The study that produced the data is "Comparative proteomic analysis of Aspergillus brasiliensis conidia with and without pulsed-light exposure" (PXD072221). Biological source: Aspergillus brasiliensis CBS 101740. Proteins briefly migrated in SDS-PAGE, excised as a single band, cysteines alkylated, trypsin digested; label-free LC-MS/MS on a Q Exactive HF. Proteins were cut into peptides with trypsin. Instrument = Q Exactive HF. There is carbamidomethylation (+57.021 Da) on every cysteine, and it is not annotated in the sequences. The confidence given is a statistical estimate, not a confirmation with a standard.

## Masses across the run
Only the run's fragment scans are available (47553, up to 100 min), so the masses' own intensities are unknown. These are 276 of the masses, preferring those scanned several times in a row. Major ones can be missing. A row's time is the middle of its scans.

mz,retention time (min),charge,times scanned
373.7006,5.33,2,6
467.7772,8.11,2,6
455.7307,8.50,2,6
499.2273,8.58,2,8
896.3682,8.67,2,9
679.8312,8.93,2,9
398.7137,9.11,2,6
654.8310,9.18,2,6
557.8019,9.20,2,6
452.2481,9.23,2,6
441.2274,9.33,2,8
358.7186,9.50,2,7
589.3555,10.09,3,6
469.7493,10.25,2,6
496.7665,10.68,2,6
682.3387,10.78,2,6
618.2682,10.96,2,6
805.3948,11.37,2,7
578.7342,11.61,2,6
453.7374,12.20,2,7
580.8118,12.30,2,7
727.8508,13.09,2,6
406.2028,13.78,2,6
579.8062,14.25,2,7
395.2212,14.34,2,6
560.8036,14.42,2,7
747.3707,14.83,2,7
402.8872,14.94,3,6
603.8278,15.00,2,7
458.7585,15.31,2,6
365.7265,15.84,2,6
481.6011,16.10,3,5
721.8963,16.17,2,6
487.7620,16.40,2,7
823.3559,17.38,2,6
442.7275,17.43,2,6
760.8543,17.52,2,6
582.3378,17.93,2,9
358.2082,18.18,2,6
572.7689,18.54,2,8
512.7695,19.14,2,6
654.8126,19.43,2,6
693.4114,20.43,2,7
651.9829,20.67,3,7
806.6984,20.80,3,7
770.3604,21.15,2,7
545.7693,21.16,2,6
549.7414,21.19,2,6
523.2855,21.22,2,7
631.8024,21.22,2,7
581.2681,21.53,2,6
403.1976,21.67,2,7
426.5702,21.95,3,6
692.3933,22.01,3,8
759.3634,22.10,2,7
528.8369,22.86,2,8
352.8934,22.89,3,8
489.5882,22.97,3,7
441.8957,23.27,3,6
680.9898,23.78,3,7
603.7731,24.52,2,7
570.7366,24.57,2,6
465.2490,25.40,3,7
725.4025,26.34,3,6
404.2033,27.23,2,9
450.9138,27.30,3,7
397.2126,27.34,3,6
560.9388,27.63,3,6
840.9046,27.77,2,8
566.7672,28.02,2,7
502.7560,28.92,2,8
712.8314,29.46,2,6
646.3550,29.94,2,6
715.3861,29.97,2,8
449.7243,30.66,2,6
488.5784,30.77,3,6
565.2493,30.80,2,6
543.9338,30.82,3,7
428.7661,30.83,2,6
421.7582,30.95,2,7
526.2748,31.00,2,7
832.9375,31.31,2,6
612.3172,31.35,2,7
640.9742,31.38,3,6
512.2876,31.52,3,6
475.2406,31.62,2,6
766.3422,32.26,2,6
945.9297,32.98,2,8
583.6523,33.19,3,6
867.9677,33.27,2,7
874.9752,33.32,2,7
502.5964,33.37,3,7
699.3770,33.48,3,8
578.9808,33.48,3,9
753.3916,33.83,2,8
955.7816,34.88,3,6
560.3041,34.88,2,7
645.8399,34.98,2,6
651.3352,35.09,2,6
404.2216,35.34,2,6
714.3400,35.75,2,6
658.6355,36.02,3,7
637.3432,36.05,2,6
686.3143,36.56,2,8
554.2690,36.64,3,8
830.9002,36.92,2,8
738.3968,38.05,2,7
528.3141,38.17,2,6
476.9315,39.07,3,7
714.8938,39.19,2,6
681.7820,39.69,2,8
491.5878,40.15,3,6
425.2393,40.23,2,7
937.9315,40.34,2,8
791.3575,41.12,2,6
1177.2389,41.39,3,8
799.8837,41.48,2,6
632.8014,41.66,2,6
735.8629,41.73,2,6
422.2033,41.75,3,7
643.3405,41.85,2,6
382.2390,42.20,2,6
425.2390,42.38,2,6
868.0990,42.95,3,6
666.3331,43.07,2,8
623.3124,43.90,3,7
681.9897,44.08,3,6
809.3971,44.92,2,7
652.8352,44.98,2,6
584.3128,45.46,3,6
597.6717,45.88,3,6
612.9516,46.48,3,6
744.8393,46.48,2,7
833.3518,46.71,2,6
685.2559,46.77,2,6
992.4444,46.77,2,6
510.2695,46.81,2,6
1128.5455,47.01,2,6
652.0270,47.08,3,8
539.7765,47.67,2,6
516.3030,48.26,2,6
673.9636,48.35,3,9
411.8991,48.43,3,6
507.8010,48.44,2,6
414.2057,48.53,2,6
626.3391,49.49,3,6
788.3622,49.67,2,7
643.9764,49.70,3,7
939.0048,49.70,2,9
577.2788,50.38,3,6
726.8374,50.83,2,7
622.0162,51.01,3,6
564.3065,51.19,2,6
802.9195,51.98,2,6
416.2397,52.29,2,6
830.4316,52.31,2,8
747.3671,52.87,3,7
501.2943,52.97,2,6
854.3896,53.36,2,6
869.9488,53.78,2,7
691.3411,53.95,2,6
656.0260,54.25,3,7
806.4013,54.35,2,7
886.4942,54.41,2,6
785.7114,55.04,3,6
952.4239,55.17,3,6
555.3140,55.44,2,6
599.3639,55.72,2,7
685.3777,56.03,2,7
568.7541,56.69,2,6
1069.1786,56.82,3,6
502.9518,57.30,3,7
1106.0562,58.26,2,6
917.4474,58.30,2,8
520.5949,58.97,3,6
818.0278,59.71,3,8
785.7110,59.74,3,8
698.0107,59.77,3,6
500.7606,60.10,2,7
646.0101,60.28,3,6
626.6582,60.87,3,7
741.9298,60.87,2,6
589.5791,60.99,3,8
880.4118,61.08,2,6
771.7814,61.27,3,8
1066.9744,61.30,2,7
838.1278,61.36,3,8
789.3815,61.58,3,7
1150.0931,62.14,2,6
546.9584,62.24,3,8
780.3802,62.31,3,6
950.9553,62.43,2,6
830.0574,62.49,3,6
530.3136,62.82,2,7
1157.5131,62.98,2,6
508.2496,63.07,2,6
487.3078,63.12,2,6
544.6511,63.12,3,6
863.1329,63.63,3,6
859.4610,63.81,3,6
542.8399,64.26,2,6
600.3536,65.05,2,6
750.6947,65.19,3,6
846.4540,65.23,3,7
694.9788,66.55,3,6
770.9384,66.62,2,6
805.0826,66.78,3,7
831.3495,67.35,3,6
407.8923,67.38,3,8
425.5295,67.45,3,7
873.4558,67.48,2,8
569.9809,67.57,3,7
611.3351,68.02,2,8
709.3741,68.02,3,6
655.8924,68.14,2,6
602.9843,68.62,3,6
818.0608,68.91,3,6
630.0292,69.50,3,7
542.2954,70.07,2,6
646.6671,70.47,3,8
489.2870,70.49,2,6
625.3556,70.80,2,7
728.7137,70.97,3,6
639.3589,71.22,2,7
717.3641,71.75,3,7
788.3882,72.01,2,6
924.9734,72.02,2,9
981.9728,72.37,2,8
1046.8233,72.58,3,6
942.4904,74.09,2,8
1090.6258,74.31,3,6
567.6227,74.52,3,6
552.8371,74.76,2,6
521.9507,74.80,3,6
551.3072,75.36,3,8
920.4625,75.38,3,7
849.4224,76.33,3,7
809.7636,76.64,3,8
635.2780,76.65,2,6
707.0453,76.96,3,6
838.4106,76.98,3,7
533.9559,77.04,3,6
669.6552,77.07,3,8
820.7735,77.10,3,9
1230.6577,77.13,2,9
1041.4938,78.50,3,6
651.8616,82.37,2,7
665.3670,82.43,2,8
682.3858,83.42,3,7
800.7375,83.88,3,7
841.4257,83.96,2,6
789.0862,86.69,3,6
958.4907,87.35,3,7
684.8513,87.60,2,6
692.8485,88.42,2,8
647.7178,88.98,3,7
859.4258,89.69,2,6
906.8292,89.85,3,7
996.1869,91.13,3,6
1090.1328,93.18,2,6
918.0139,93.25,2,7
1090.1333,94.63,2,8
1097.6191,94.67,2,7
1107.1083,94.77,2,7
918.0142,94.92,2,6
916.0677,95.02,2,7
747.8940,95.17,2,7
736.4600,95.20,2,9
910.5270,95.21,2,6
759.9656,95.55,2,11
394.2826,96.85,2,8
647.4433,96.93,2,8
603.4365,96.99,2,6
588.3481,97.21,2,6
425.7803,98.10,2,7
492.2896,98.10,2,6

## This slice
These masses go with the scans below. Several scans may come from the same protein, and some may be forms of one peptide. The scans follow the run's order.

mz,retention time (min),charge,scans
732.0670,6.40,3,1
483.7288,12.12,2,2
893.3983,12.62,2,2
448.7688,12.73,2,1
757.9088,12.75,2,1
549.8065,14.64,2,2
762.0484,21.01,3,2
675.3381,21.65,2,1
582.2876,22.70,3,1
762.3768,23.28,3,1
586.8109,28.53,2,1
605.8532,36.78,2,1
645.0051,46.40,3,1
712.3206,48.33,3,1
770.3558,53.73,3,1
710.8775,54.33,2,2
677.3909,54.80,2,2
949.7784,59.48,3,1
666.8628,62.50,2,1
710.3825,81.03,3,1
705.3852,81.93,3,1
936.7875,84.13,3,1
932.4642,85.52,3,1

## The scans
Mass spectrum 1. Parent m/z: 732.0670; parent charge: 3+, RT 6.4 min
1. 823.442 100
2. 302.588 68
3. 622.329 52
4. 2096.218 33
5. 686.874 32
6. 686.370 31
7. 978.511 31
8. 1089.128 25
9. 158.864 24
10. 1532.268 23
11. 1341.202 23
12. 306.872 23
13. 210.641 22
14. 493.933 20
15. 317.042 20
Assigned peaks:
823.442 y8
978.511 b9
622.329 b11(2+) +HK
686.370 b12(2+) +K
686.874 b12(2+) iso1
Ranked matches:
1) AALDRQPPEHKKPTPAGQPR | possible
Protein: Uncharacterized protein (ASPBRDRAFT_256920, A0A1L9V2R8), if the peptide is right

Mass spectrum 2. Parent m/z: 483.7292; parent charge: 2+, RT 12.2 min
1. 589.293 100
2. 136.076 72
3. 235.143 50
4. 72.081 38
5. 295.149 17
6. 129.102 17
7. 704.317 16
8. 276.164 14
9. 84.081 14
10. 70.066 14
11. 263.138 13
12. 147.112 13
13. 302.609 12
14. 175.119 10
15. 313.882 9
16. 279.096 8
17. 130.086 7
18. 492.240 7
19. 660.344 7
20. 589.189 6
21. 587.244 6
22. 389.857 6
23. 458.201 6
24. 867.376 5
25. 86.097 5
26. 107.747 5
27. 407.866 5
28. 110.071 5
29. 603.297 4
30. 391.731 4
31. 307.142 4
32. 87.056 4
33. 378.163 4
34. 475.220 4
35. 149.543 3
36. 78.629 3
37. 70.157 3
Assigned peaks:
175.119 y1 +R
276.164 y2 +T
492.240 y4 +SE
589.293 y5 +P
295.149 y5(2+)
704.317 y6 +D
867.376 y7 +Y
263.138 b2 +VY
378.163 b3 +D
475.220 b4 +P
235.143 a2
279.096 internal-YD
70.066 imm. P
72.081 imm. V
136.076 imm. Y
Ranked matches:
1) VYDPSETR | confident
Protein: Uncharacterized protein (ASPBRDRAFT_256920, A0A1L9V2R8)

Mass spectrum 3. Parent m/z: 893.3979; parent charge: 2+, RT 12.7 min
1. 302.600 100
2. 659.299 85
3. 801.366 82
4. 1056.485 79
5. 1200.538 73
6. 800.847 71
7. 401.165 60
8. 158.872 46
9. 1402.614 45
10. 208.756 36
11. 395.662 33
Assigned peaks:
659.299 y8
1056.485 y12
1200.538 y14 +SG
1402.614 y16 +SD
800.847 y18(2+) +PT
401.165 internal-PTSD
Ranked matches:
1) GGAPTSDSGPGDKPAATGGDA | probable
Protein: Uncharacterized protein (ASPBRDRAFT_256920, A0A1L9V2R8)

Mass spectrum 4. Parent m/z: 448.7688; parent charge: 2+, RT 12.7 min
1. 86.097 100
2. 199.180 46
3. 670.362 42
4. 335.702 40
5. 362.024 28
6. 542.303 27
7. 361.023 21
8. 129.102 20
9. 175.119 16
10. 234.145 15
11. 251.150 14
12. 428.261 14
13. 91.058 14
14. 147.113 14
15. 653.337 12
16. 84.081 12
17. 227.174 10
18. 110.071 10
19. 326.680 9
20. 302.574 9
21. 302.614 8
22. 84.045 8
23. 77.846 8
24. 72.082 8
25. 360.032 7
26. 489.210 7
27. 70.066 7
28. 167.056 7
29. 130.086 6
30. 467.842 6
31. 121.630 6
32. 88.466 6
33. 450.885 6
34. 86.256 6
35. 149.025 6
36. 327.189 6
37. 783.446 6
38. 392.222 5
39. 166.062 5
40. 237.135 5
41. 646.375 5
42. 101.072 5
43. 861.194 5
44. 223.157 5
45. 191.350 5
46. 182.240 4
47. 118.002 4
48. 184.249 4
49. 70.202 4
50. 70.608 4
Assigned peaks:
175.119 y1 +R
428.261 y4 +GPV
542.303 y5 +N
670.362 y6 +Q
783.446 y7 +I
392.222 y7(2+)
227.174 b2 +II
653.337 y6-NH3
199.180 a2
70.066 imm. P
72.082 imm. V
84.045 imm. Q-NH3
86.097 imm. L/I
101.072 imm. Q
Ranked matches:
1) IIQNGPVR | confident
Protein: Uncharacterized protein (ASPBRDRAFT_256920, A0A1L9V2R8)

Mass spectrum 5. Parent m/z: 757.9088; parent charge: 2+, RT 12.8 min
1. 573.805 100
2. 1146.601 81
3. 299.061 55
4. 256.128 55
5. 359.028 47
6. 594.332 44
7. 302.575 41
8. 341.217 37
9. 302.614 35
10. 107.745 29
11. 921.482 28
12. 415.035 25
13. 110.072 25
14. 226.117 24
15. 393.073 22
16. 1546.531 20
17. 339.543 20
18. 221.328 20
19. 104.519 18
Assigned peaks:
1146.601 y11
573.805 y11(2+)
256.128 b3 +TGP
594.332 b6 +LPQ
921.482 b9 +QQA
226.117 internal-PQ
110.072 imm. H
Ranked matches:
1) TGPLPQQQAPAAHAK | probable
Protein: Uncharacterized protein (ASPBRDRAFT_256920, A0A1L9V2R8)

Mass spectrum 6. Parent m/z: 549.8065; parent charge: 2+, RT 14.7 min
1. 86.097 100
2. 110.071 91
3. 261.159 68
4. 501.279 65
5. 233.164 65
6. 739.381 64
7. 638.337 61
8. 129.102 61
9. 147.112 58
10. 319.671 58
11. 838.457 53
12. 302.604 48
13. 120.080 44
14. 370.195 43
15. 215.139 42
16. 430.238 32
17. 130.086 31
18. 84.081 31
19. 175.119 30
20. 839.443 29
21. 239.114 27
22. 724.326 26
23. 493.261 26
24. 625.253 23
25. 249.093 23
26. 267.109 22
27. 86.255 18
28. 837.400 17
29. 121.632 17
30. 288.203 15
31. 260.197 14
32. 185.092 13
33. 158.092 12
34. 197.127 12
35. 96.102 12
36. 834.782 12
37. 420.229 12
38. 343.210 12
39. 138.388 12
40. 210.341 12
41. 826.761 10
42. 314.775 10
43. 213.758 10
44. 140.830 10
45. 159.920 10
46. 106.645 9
Assigned peaks:
175.119 y1 +R
343.210 y3 +PA
430.238 y4 +S
501.279 y5 +A
638.337 y6 +H
319.671 y6(2+)
739.381 y7 +T
370.195 y7(2+)
838.457 y8 +V
493.261 y9(2+) +F
261.159 b2 +IF
158.092 y1-NH3
233.164 a2
185.092 internal-SP
239.114 internal-TH
86.097 imm. L/I
110.071 imm. H
120.080 imm. F
Ranked matches:
1) IFVTHASPAR | confident
Protein: Uncharacterized protein (ASPBRDRAFT_256920, A0A1L9V2R8)

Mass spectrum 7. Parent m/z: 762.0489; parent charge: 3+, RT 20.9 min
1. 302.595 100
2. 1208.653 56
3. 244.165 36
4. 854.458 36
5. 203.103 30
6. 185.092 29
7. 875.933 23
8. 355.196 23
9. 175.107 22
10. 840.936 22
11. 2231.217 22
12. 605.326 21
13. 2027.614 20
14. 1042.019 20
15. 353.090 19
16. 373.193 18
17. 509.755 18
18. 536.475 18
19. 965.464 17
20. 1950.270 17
Assigned peaks:
244.165 y2 +PK
854.458 y8
1208.653 y11 +PEK
203.103 b2 +TT
185.092 b2-H2O
175.107 a2
355.196 internal-PEK
Ranked matches:
1) TTTTEANGTAQPEKPSESPLPK | possible
Protein: Uncharacterized protein (ASPBRDRAFT_256920, A0A1L9V2R8), if the peptide is right

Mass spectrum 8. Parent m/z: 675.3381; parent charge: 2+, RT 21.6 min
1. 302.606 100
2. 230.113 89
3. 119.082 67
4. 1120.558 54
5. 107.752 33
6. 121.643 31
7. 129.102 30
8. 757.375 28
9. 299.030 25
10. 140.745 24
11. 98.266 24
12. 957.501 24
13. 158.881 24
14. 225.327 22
Assigned peaks:
757.375 y7
957.501 y9 +SL
1120.558 y10 +Y
230.113 b2 +TQ
129.102 y1-H2O
Ranked matches:
1) TQYSLSHDASLK | probable
Protein: C-1-tetrahydrofolate synthase, cytoplasmic (ASPBRDRAFT_116680, A0A1L9UVK4)

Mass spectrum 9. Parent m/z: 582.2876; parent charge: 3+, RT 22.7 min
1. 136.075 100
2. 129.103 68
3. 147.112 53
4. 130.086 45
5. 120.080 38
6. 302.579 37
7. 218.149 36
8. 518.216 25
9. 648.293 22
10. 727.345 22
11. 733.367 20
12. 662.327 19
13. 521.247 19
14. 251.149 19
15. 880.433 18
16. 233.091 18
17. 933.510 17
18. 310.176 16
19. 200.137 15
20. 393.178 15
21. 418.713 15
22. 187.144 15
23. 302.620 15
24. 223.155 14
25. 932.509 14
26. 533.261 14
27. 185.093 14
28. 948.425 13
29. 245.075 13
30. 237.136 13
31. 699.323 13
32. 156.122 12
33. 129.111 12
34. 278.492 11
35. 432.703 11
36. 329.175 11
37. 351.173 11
Assigned peaks:
147.112 y1 +K
218.149 y2 +A
662.327 y6
733.367 y7 +A
880.433 y8 +F
727.345 b6
432.703 b7(2+) +H
699.323 b12(2+)
129.103 y1-H2O
130.086 y1-NH3
200.137 y2-H2O
329.175 y3-H2O
245.075 internal-DE
351.173 internal-NHV
120.080 imm. F
136.075 imm. Y
Ranked matches:
1) YNNHVVHFATVDEAK with an M+1 precursor | confident
Protein: Uncharacterized protein (ASPBRDRAFT_256920, A0A1L9V2R8)

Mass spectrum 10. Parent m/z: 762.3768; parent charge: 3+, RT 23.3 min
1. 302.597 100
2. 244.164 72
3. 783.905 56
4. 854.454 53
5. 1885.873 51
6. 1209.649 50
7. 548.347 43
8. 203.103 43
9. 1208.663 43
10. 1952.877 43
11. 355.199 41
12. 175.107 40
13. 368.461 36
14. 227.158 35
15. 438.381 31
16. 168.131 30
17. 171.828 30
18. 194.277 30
Assigned peaks:
244.164 y2 +PK
854.454 y8
1208.663 y11 +PEK
203.103 b2 +TT
175.107 a2
355.199 internal-PEK
Ranked matches:
1) TTTTEAN(deam)GTAQPEKPSESPLPK | unlikely
2) TTTTEANGTAQ(deam)PEKPSESPLPK | unlikely
Protein: Uncharacterized protein (ASPBRDRAFT_256920, A0A1L9V2R8), if the peptide is right

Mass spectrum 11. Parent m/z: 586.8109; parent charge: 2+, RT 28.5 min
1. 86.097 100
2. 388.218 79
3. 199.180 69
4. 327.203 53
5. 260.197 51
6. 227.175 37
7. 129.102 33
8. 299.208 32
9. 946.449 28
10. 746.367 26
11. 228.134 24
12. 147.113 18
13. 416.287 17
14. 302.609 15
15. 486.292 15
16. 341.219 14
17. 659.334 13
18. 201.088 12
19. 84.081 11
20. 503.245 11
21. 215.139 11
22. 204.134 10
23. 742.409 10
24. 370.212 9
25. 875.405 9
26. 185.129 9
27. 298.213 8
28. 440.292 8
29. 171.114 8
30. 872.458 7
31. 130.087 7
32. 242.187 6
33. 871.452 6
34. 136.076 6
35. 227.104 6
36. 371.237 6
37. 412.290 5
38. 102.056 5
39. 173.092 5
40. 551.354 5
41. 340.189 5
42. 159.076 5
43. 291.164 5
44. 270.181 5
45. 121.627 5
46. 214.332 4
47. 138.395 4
Assigned peaks:
147.113 y1 +K
204.134 y2 +G
291.164 y3 +S
388.218 y4 +P
503.245 y5 +D
659.334 y7 +GV
746.367 y8 +S
875.405 y9 +E
946.449 y10 +A
227.175 b2 +LL
298.213 b3 +A
129.102 y1-H2O
130.087 y1-NH3
199.180 a2
173.092 internal-AE-CO
185.129 internal-LA
201.088 internal-AE
84.081 imm. K-NH3
86.097 imm. L/I
102.056 imm. E
Ranked matches:
1) LLAESGVDPSGK | confident
Protein: C-1-tetrahydrofolate synthase, cytoplasmic (ASPBRDRAFT_116680, A0A1L9UVK4)

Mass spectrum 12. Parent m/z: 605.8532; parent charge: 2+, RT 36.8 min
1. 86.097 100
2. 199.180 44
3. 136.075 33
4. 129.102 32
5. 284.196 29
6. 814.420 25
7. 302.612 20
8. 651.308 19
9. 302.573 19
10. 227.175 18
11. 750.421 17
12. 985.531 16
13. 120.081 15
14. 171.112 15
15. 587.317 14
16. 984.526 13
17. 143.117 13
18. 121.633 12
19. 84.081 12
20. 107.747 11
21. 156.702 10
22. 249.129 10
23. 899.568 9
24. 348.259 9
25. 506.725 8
Assigned peaks:
814.420 y8
984.526 y10 +GL
227.175 b2 +LL
284.196 b3 +G
129.102 y1-H2O
750.421 y8-CH4SO
199.180 a2
143.117 internal-LG-CO
171.112 internal-LG
84.081 imm. K-NH3
86.097 imm. L/I
985.531 y10 iso1
Ranked matches:
1) LLGLGGAVVM(ox)HK | probable
Protein: Uncharacterized protein (ASPBRDRAFT_256920, A0A1L9V2R8)

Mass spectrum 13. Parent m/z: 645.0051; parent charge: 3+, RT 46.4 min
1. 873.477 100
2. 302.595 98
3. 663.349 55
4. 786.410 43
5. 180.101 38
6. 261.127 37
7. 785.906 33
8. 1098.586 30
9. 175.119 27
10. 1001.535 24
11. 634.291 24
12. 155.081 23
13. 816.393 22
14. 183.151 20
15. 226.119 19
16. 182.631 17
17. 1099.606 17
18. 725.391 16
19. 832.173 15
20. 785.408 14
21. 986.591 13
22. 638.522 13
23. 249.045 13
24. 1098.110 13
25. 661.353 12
Assigned peaks:
175.119 y1 +R
663.349 y5
873.477 y7 +PL
1001.535 y9 +GA
1098.586 y10 +P
634.291 b7
816.393 b9-H2O
226.119 internal-PGA
Ranked matches:
1) VHGGGPEISPGAPLPEVYR with an M+1 precursor | probable
Protein: C-1-tetrahydrofolate synthase, cytoplasmic (ASPBRDRAFT_116680, A0A1L9UVK4)

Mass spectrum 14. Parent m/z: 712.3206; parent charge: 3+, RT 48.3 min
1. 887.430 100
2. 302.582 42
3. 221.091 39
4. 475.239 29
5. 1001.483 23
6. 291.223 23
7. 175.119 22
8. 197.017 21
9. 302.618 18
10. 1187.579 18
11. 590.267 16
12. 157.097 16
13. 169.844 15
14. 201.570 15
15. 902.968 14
Assigned peaks:
175.119 y1 +R
475.239 y3 +HY
590.267 y4 +D
887.430 y7 +PSL
1001.483 y8 +N
1187.579 y10 +SV
221.091 b2 +YG
Ranked matches:
1) YGSSYNEFSVNPSLDHYR | probable
Protein: Uncharacterized protein (ASPBRDRAFT_256920, A0A1L9V2R8)

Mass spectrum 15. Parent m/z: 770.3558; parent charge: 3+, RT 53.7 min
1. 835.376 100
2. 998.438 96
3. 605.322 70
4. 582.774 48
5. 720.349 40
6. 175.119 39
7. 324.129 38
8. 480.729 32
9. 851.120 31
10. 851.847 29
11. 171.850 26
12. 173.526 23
Assigned peaks:
175.119 y1 +R
605.322 y5
720.349 y6 +D
835.376 y7 +D
998.438 y8 +Y
324.129 b3 +ADH
480.729 b9(2+)
582.774 b11(2+) +FG
Ranked matches:
1) ADHIIHTGDFGFYDDTSLER | probable
Protein: Uncharacterized protein (ASPBRDRAFT_256920, A0A1L9V2R8)

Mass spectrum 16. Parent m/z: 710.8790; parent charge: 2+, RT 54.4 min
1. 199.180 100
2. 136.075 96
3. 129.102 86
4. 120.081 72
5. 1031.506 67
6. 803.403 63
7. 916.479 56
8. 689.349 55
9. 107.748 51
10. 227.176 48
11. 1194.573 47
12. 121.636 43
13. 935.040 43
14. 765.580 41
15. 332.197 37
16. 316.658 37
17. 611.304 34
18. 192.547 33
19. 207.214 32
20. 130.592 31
Assigned peaks:
689.349 y6
803.403 y7 +N
916.479 y8 +L
1031.506 y9 +D
1194.573 y10 +Y
227.176 b2 +LL
199.180 a2
136.075 imm. Y
Ranked matches:
1) LLYDLNGSIQER | probable
Protein: C-1-tetrahydrofolate synthase, cytoplasmic (ASPBRDRAFT_116680, A0A1L9UVK4)

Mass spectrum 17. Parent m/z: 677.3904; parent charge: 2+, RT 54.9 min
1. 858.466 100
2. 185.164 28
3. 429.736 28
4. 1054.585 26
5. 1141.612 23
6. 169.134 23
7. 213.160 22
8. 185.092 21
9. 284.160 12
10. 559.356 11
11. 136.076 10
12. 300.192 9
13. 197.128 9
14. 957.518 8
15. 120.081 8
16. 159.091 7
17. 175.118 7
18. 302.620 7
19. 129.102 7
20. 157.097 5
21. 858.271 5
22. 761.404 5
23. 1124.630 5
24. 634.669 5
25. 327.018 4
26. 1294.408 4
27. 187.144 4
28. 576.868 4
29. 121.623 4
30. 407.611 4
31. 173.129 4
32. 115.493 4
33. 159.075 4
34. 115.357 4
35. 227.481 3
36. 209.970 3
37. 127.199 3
Assigned peaks:
175.118 y1 +R
559.356 y5
761.404 y7 +SD
858.466 y8 +P
429.736 y8(2+)
957.518 y9 +V
1054.585 y10 +P
1141.612 y11 +S
213.160 b2 +LV
300.192 b3 +S
185.164 a2
157.097 internal-SP-CO
169.134 internal-PV-CO
185.092 internal-SP
197.128 internal-PV
284.160 internal-VSP
Ranked matches:
1) LVSPVPSDIAISR | confident
Protein: C-1-tetrahydrofolate synthase, cytoplasmic (ASPBRDRAFT_116680, A0A1L9UVK4)

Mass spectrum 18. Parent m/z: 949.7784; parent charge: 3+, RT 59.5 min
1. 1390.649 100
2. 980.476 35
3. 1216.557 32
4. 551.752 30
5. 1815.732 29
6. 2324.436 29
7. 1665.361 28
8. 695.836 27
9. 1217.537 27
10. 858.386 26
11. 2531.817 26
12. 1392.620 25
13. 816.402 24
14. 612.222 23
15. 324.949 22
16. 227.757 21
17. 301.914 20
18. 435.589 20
Assigned peaks:
980.476 y9
1390.649 y14
695.836 y14(2+)
858.386 b9
1216.557 b13
Ranked matches:
1) M(ox)PTVANGGNPFGGPAAPGNAAGQVDESAFK with an M+2 precursor | possible
Protein: Uncharacterized protein (ASPBRDRAFT_256920, A0A1L9V2R8), if the peptide is right

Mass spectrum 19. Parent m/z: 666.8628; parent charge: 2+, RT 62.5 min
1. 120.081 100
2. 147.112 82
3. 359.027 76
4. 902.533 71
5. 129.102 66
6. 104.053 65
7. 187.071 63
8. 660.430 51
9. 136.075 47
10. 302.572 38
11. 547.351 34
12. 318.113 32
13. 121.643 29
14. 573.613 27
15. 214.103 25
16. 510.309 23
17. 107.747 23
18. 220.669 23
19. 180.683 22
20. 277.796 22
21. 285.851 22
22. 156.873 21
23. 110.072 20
Assigned peaks:
147.112 y1 +K
547.351 y5
660.430 y6 +L
902.533 y8 +NQ
187.071 b2 +EG
318.113 b3 +M
129.102 y1-H2O
104.053 imm. M
Ranked matches:
1) EGMLNQLSVTLK | confident
Protein: Uncharacterized protein (ASPBRDRAFT_256920, A0A1L9V2R8)

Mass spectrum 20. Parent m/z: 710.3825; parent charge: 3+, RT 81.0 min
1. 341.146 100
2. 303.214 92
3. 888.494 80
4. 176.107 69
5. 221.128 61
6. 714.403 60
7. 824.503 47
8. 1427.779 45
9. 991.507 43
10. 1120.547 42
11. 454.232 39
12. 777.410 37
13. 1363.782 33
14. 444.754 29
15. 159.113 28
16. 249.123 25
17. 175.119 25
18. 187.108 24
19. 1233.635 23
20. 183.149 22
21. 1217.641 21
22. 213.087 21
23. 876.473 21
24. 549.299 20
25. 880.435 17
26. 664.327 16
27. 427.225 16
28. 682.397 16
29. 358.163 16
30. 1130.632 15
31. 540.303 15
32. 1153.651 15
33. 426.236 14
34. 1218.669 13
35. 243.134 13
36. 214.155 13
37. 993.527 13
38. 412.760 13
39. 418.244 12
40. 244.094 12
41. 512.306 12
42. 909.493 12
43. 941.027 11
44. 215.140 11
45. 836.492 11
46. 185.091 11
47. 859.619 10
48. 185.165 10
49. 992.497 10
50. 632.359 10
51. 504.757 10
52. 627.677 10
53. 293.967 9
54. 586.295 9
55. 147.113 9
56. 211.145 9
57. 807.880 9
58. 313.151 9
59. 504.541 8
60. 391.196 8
Assigned peaks:
175.119 y1 +R
303.214 y2 +K
418.244 y3 +D
888.494 y7
444.754 y7(2+)
1130.632 y9 +EL
1217.641 y10 +S
1427.779 y12 +PL
714.403 y12(2+)
941.027 y16(2+)
627.677 y16(3+)
249.123 b2 +FT
824.503 y7-CH4SO
1153.651 y10-CH4SO
682.397 y12-CH4SO(2+)
221.128 a2
341.146 internal-PDQ
454.232 internal-PDQL
540.303 internal-PLSEL
586.295 internal-PM(ox)LLD
Ranked matches:
1) FTPDQLPLSELPM(ox)LLDKR | probable
Protein: Uncharacterized protein (ASPBRDRAFT_256920, A0A1L9V2R8)

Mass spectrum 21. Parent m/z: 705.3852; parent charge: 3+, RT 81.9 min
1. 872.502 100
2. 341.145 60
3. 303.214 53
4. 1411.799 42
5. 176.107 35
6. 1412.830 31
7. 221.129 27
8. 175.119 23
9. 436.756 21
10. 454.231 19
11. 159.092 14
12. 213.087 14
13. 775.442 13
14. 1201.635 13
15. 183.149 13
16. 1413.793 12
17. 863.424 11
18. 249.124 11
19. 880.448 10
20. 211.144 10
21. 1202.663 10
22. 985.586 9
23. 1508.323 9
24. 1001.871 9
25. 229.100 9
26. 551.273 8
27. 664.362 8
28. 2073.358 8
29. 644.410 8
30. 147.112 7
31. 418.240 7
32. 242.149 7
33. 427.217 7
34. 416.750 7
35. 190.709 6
Assigned peaks:
175.119 y1 +R
303.214 y2 +K
418.240 y3 +D
644.410 y5 +LL
872.502 y7 +PM
436.756 y7(2+)
985.586 y8 +L
1411.799 y12
249.124 b2 +FT
221.129 a2
183.149 internal-LP-CO
211.144 internal-LP
213.087 internal-PD
229.100 internal-PM
242.149 internal-QL
341.145 internal-PDQ
427.217 internal-PLSE
454.231 internal-PDQL
664.362 internal-PDQLPL
Ranked matches:
1) FTPDQLPLSELPMLLDKR with an M+1 precursor | confident
Protein: Uncharacterized protein (ASPBRDRAFT_256920, A0A1L9V2R8)

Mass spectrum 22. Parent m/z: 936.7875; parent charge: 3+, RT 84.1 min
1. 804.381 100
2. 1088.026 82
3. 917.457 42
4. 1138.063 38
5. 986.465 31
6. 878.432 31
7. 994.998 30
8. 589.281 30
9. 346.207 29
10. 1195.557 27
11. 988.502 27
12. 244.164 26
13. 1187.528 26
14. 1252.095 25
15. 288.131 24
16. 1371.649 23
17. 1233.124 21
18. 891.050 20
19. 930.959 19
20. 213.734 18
Assigned peaks:
346.207 y3 +AQK
589.281 y5 +NE
804.381 y7 +SQ
917.457 y8 +I
988.502 y9 +A
994.998 y18(2+)
1088.026 y19(2+) +W
1252.095 y22(2+) +NDV
986.465 y18-NH3(2+)
288.131 b3-H2O
Ranked matches:
1) ASFNDVWETVRGEVETAISQNEAQK | probable
Protein: Uncharacterized protein (ASPBRDRAFT_256920, A0A1L9V2R8)

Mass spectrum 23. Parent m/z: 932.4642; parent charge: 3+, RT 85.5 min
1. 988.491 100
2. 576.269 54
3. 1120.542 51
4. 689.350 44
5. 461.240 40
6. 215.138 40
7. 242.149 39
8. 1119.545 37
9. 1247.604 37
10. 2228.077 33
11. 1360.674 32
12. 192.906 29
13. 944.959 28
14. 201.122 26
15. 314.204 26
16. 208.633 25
Assigned peaks:
461.240 y4
576.269 y5 +D
689.350 y6 +I
988.491 y9 +GEL
1119.545 y10 +M
1247.604 y11 +Q
1360.674 y12 +L
215.138 internal-TI
242.149 internal-LQ
1120.542 y10 iso1
Ranked matches:
1) TTIAGGQGTM(ox)WTTLLQMGELIDTANR | probable
Protein: Uncharacterized protein (ASPBRDRAFT_256920, A0A1L9V2R8)

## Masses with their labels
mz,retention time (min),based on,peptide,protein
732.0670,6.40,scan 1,AALDRQPPEHKKPTPAGQPR (uncertain),"Uncharacterized protein (A0A1L9V2R8), if the peptide is right"
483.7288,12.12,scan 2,VYDPSETR,Uncharacterized protein (A0A1L9V2R8)
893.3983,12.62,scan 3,GGAPTSDSGPGDKPAATGGDA,Uncharacterized protein (A0A1L9V2R8)
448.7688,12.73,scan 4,IIQNGPVR,Uncharacterized protein (A0A1L9V2R8)
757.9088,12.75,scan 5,TGPLPQQQAPAAHAK,Uncharacterized protein (A0A1L9V2R8)
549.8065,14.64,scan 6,IFVTHASPAR,Uncharacterized protein (A0A1L9V2R8)
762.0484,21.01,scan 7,TTTTEANGTAQPEKPSESPLPK (uncertain),"Uncharacterized protein (A0A1L9V2R8), if the peptide is right"
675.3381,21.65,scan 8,TQYSLSHDASLK,"C-1-tetrahydrofolate synthase, cytoplasmic (A0A1L9UVK4)"
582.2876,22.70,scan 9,YNNHVVHFATVDEAK with an M+1 precursor,Uncharacterized protein (A0A1L9V2R8)
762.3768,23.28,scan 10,TTTTEAN(deam)GTAQPEKPSESPLPK (only a guess),"Uncharacterized protein (A0A1L9V2R8), if the peptide is right"
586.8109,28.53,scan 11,LLAESGVDPSGK,"C-1-tetrahydrofolate synthase, cytoplasmic (A0A1L9UVK4)"
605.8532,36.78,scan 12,LLGLGGAVVM(ox)HK,Uncharacterized protein (A0A1L9V2R8)
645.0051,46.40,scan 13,VHGGGPEISPGAPLPEVYR with an M+1 precursor,"C-1-tetrahydrofolate synthase, cytoplasmic (A0A1L9UVK4)"
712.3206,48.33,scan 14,YGSSYNEFSVNPSLDHYR,Uncharacterized protein (A0A1L9V2R8)
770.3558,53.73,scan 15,ADHIIHTGDFGFYDDTSLER,Uncharacterized protein (A0A1L9V2R8)
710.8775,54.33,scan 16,LLYDLNGSIQER,"C-1-tetrahydrofolate synthase, cytoplasmic (A0A1L9UVK4)"
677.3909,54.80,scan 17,LVSPVPSDIAISR,"C-1-tetrahydrofolate synthase, cytoplasmic (A0A1L9UVK4)"
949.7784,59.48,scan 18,M(ox)PTVANGGNPFGGPAAPGNAAGQVDESAFK with an M+2 precursor (uncertain),"Uncharacterized protein (A0A1L9V2R8), if the peptide is right"
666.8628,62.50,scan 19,EGMLNQLSVTLK,Uncharacterized protein (A0A1L9V2R8)
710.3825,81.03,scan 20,FTPDQLPLSELPM(ox)LLDKR,Uncharacterized protein (A0A1L9V2R8)
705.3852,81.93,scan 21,FTPDQLPLSELPMLLDKR with an M+1 precursor,Uncharacterized protein (A0A1L9V2R8)
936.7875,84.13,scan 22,ASFNDVWETVRGEVETAISQNEAQK,Uncharacterized protein (A0A1L9V2R8)
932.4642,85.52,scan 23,TTIAGGQGTM(ox)WTTLLQMGELIDTANR,Uncharacterized protein (A0A1L9V2R8)

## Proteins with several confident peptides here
- Scans 2, 3, 4, 5, 6, 9, 12, 14, 15, 19, 20, 21, 22 and 23: 13 peptides of Uncharacterized protein (ASPBRDRAFT_256920, A0A1L9V2R8). These scans cover residues 40-47, 70-89, 126-143, 196-207, 216-271, 284-301, 309-333, 458-472, 573-587 and 683-703 of its 703 residues. Scans 1, 7, 10 and 18 may belong here too.
- Scans 8, 11, 13, 16 and 17: 5 peptides of C-1-tetrahydrofolate synthase, cytoplasmic (ASPBRDRAFT_116680, A0A1L9UVK4). These scans cover residues 152-163, 307-319, 710-728, 818-829 and 871-882 of its 939 residues.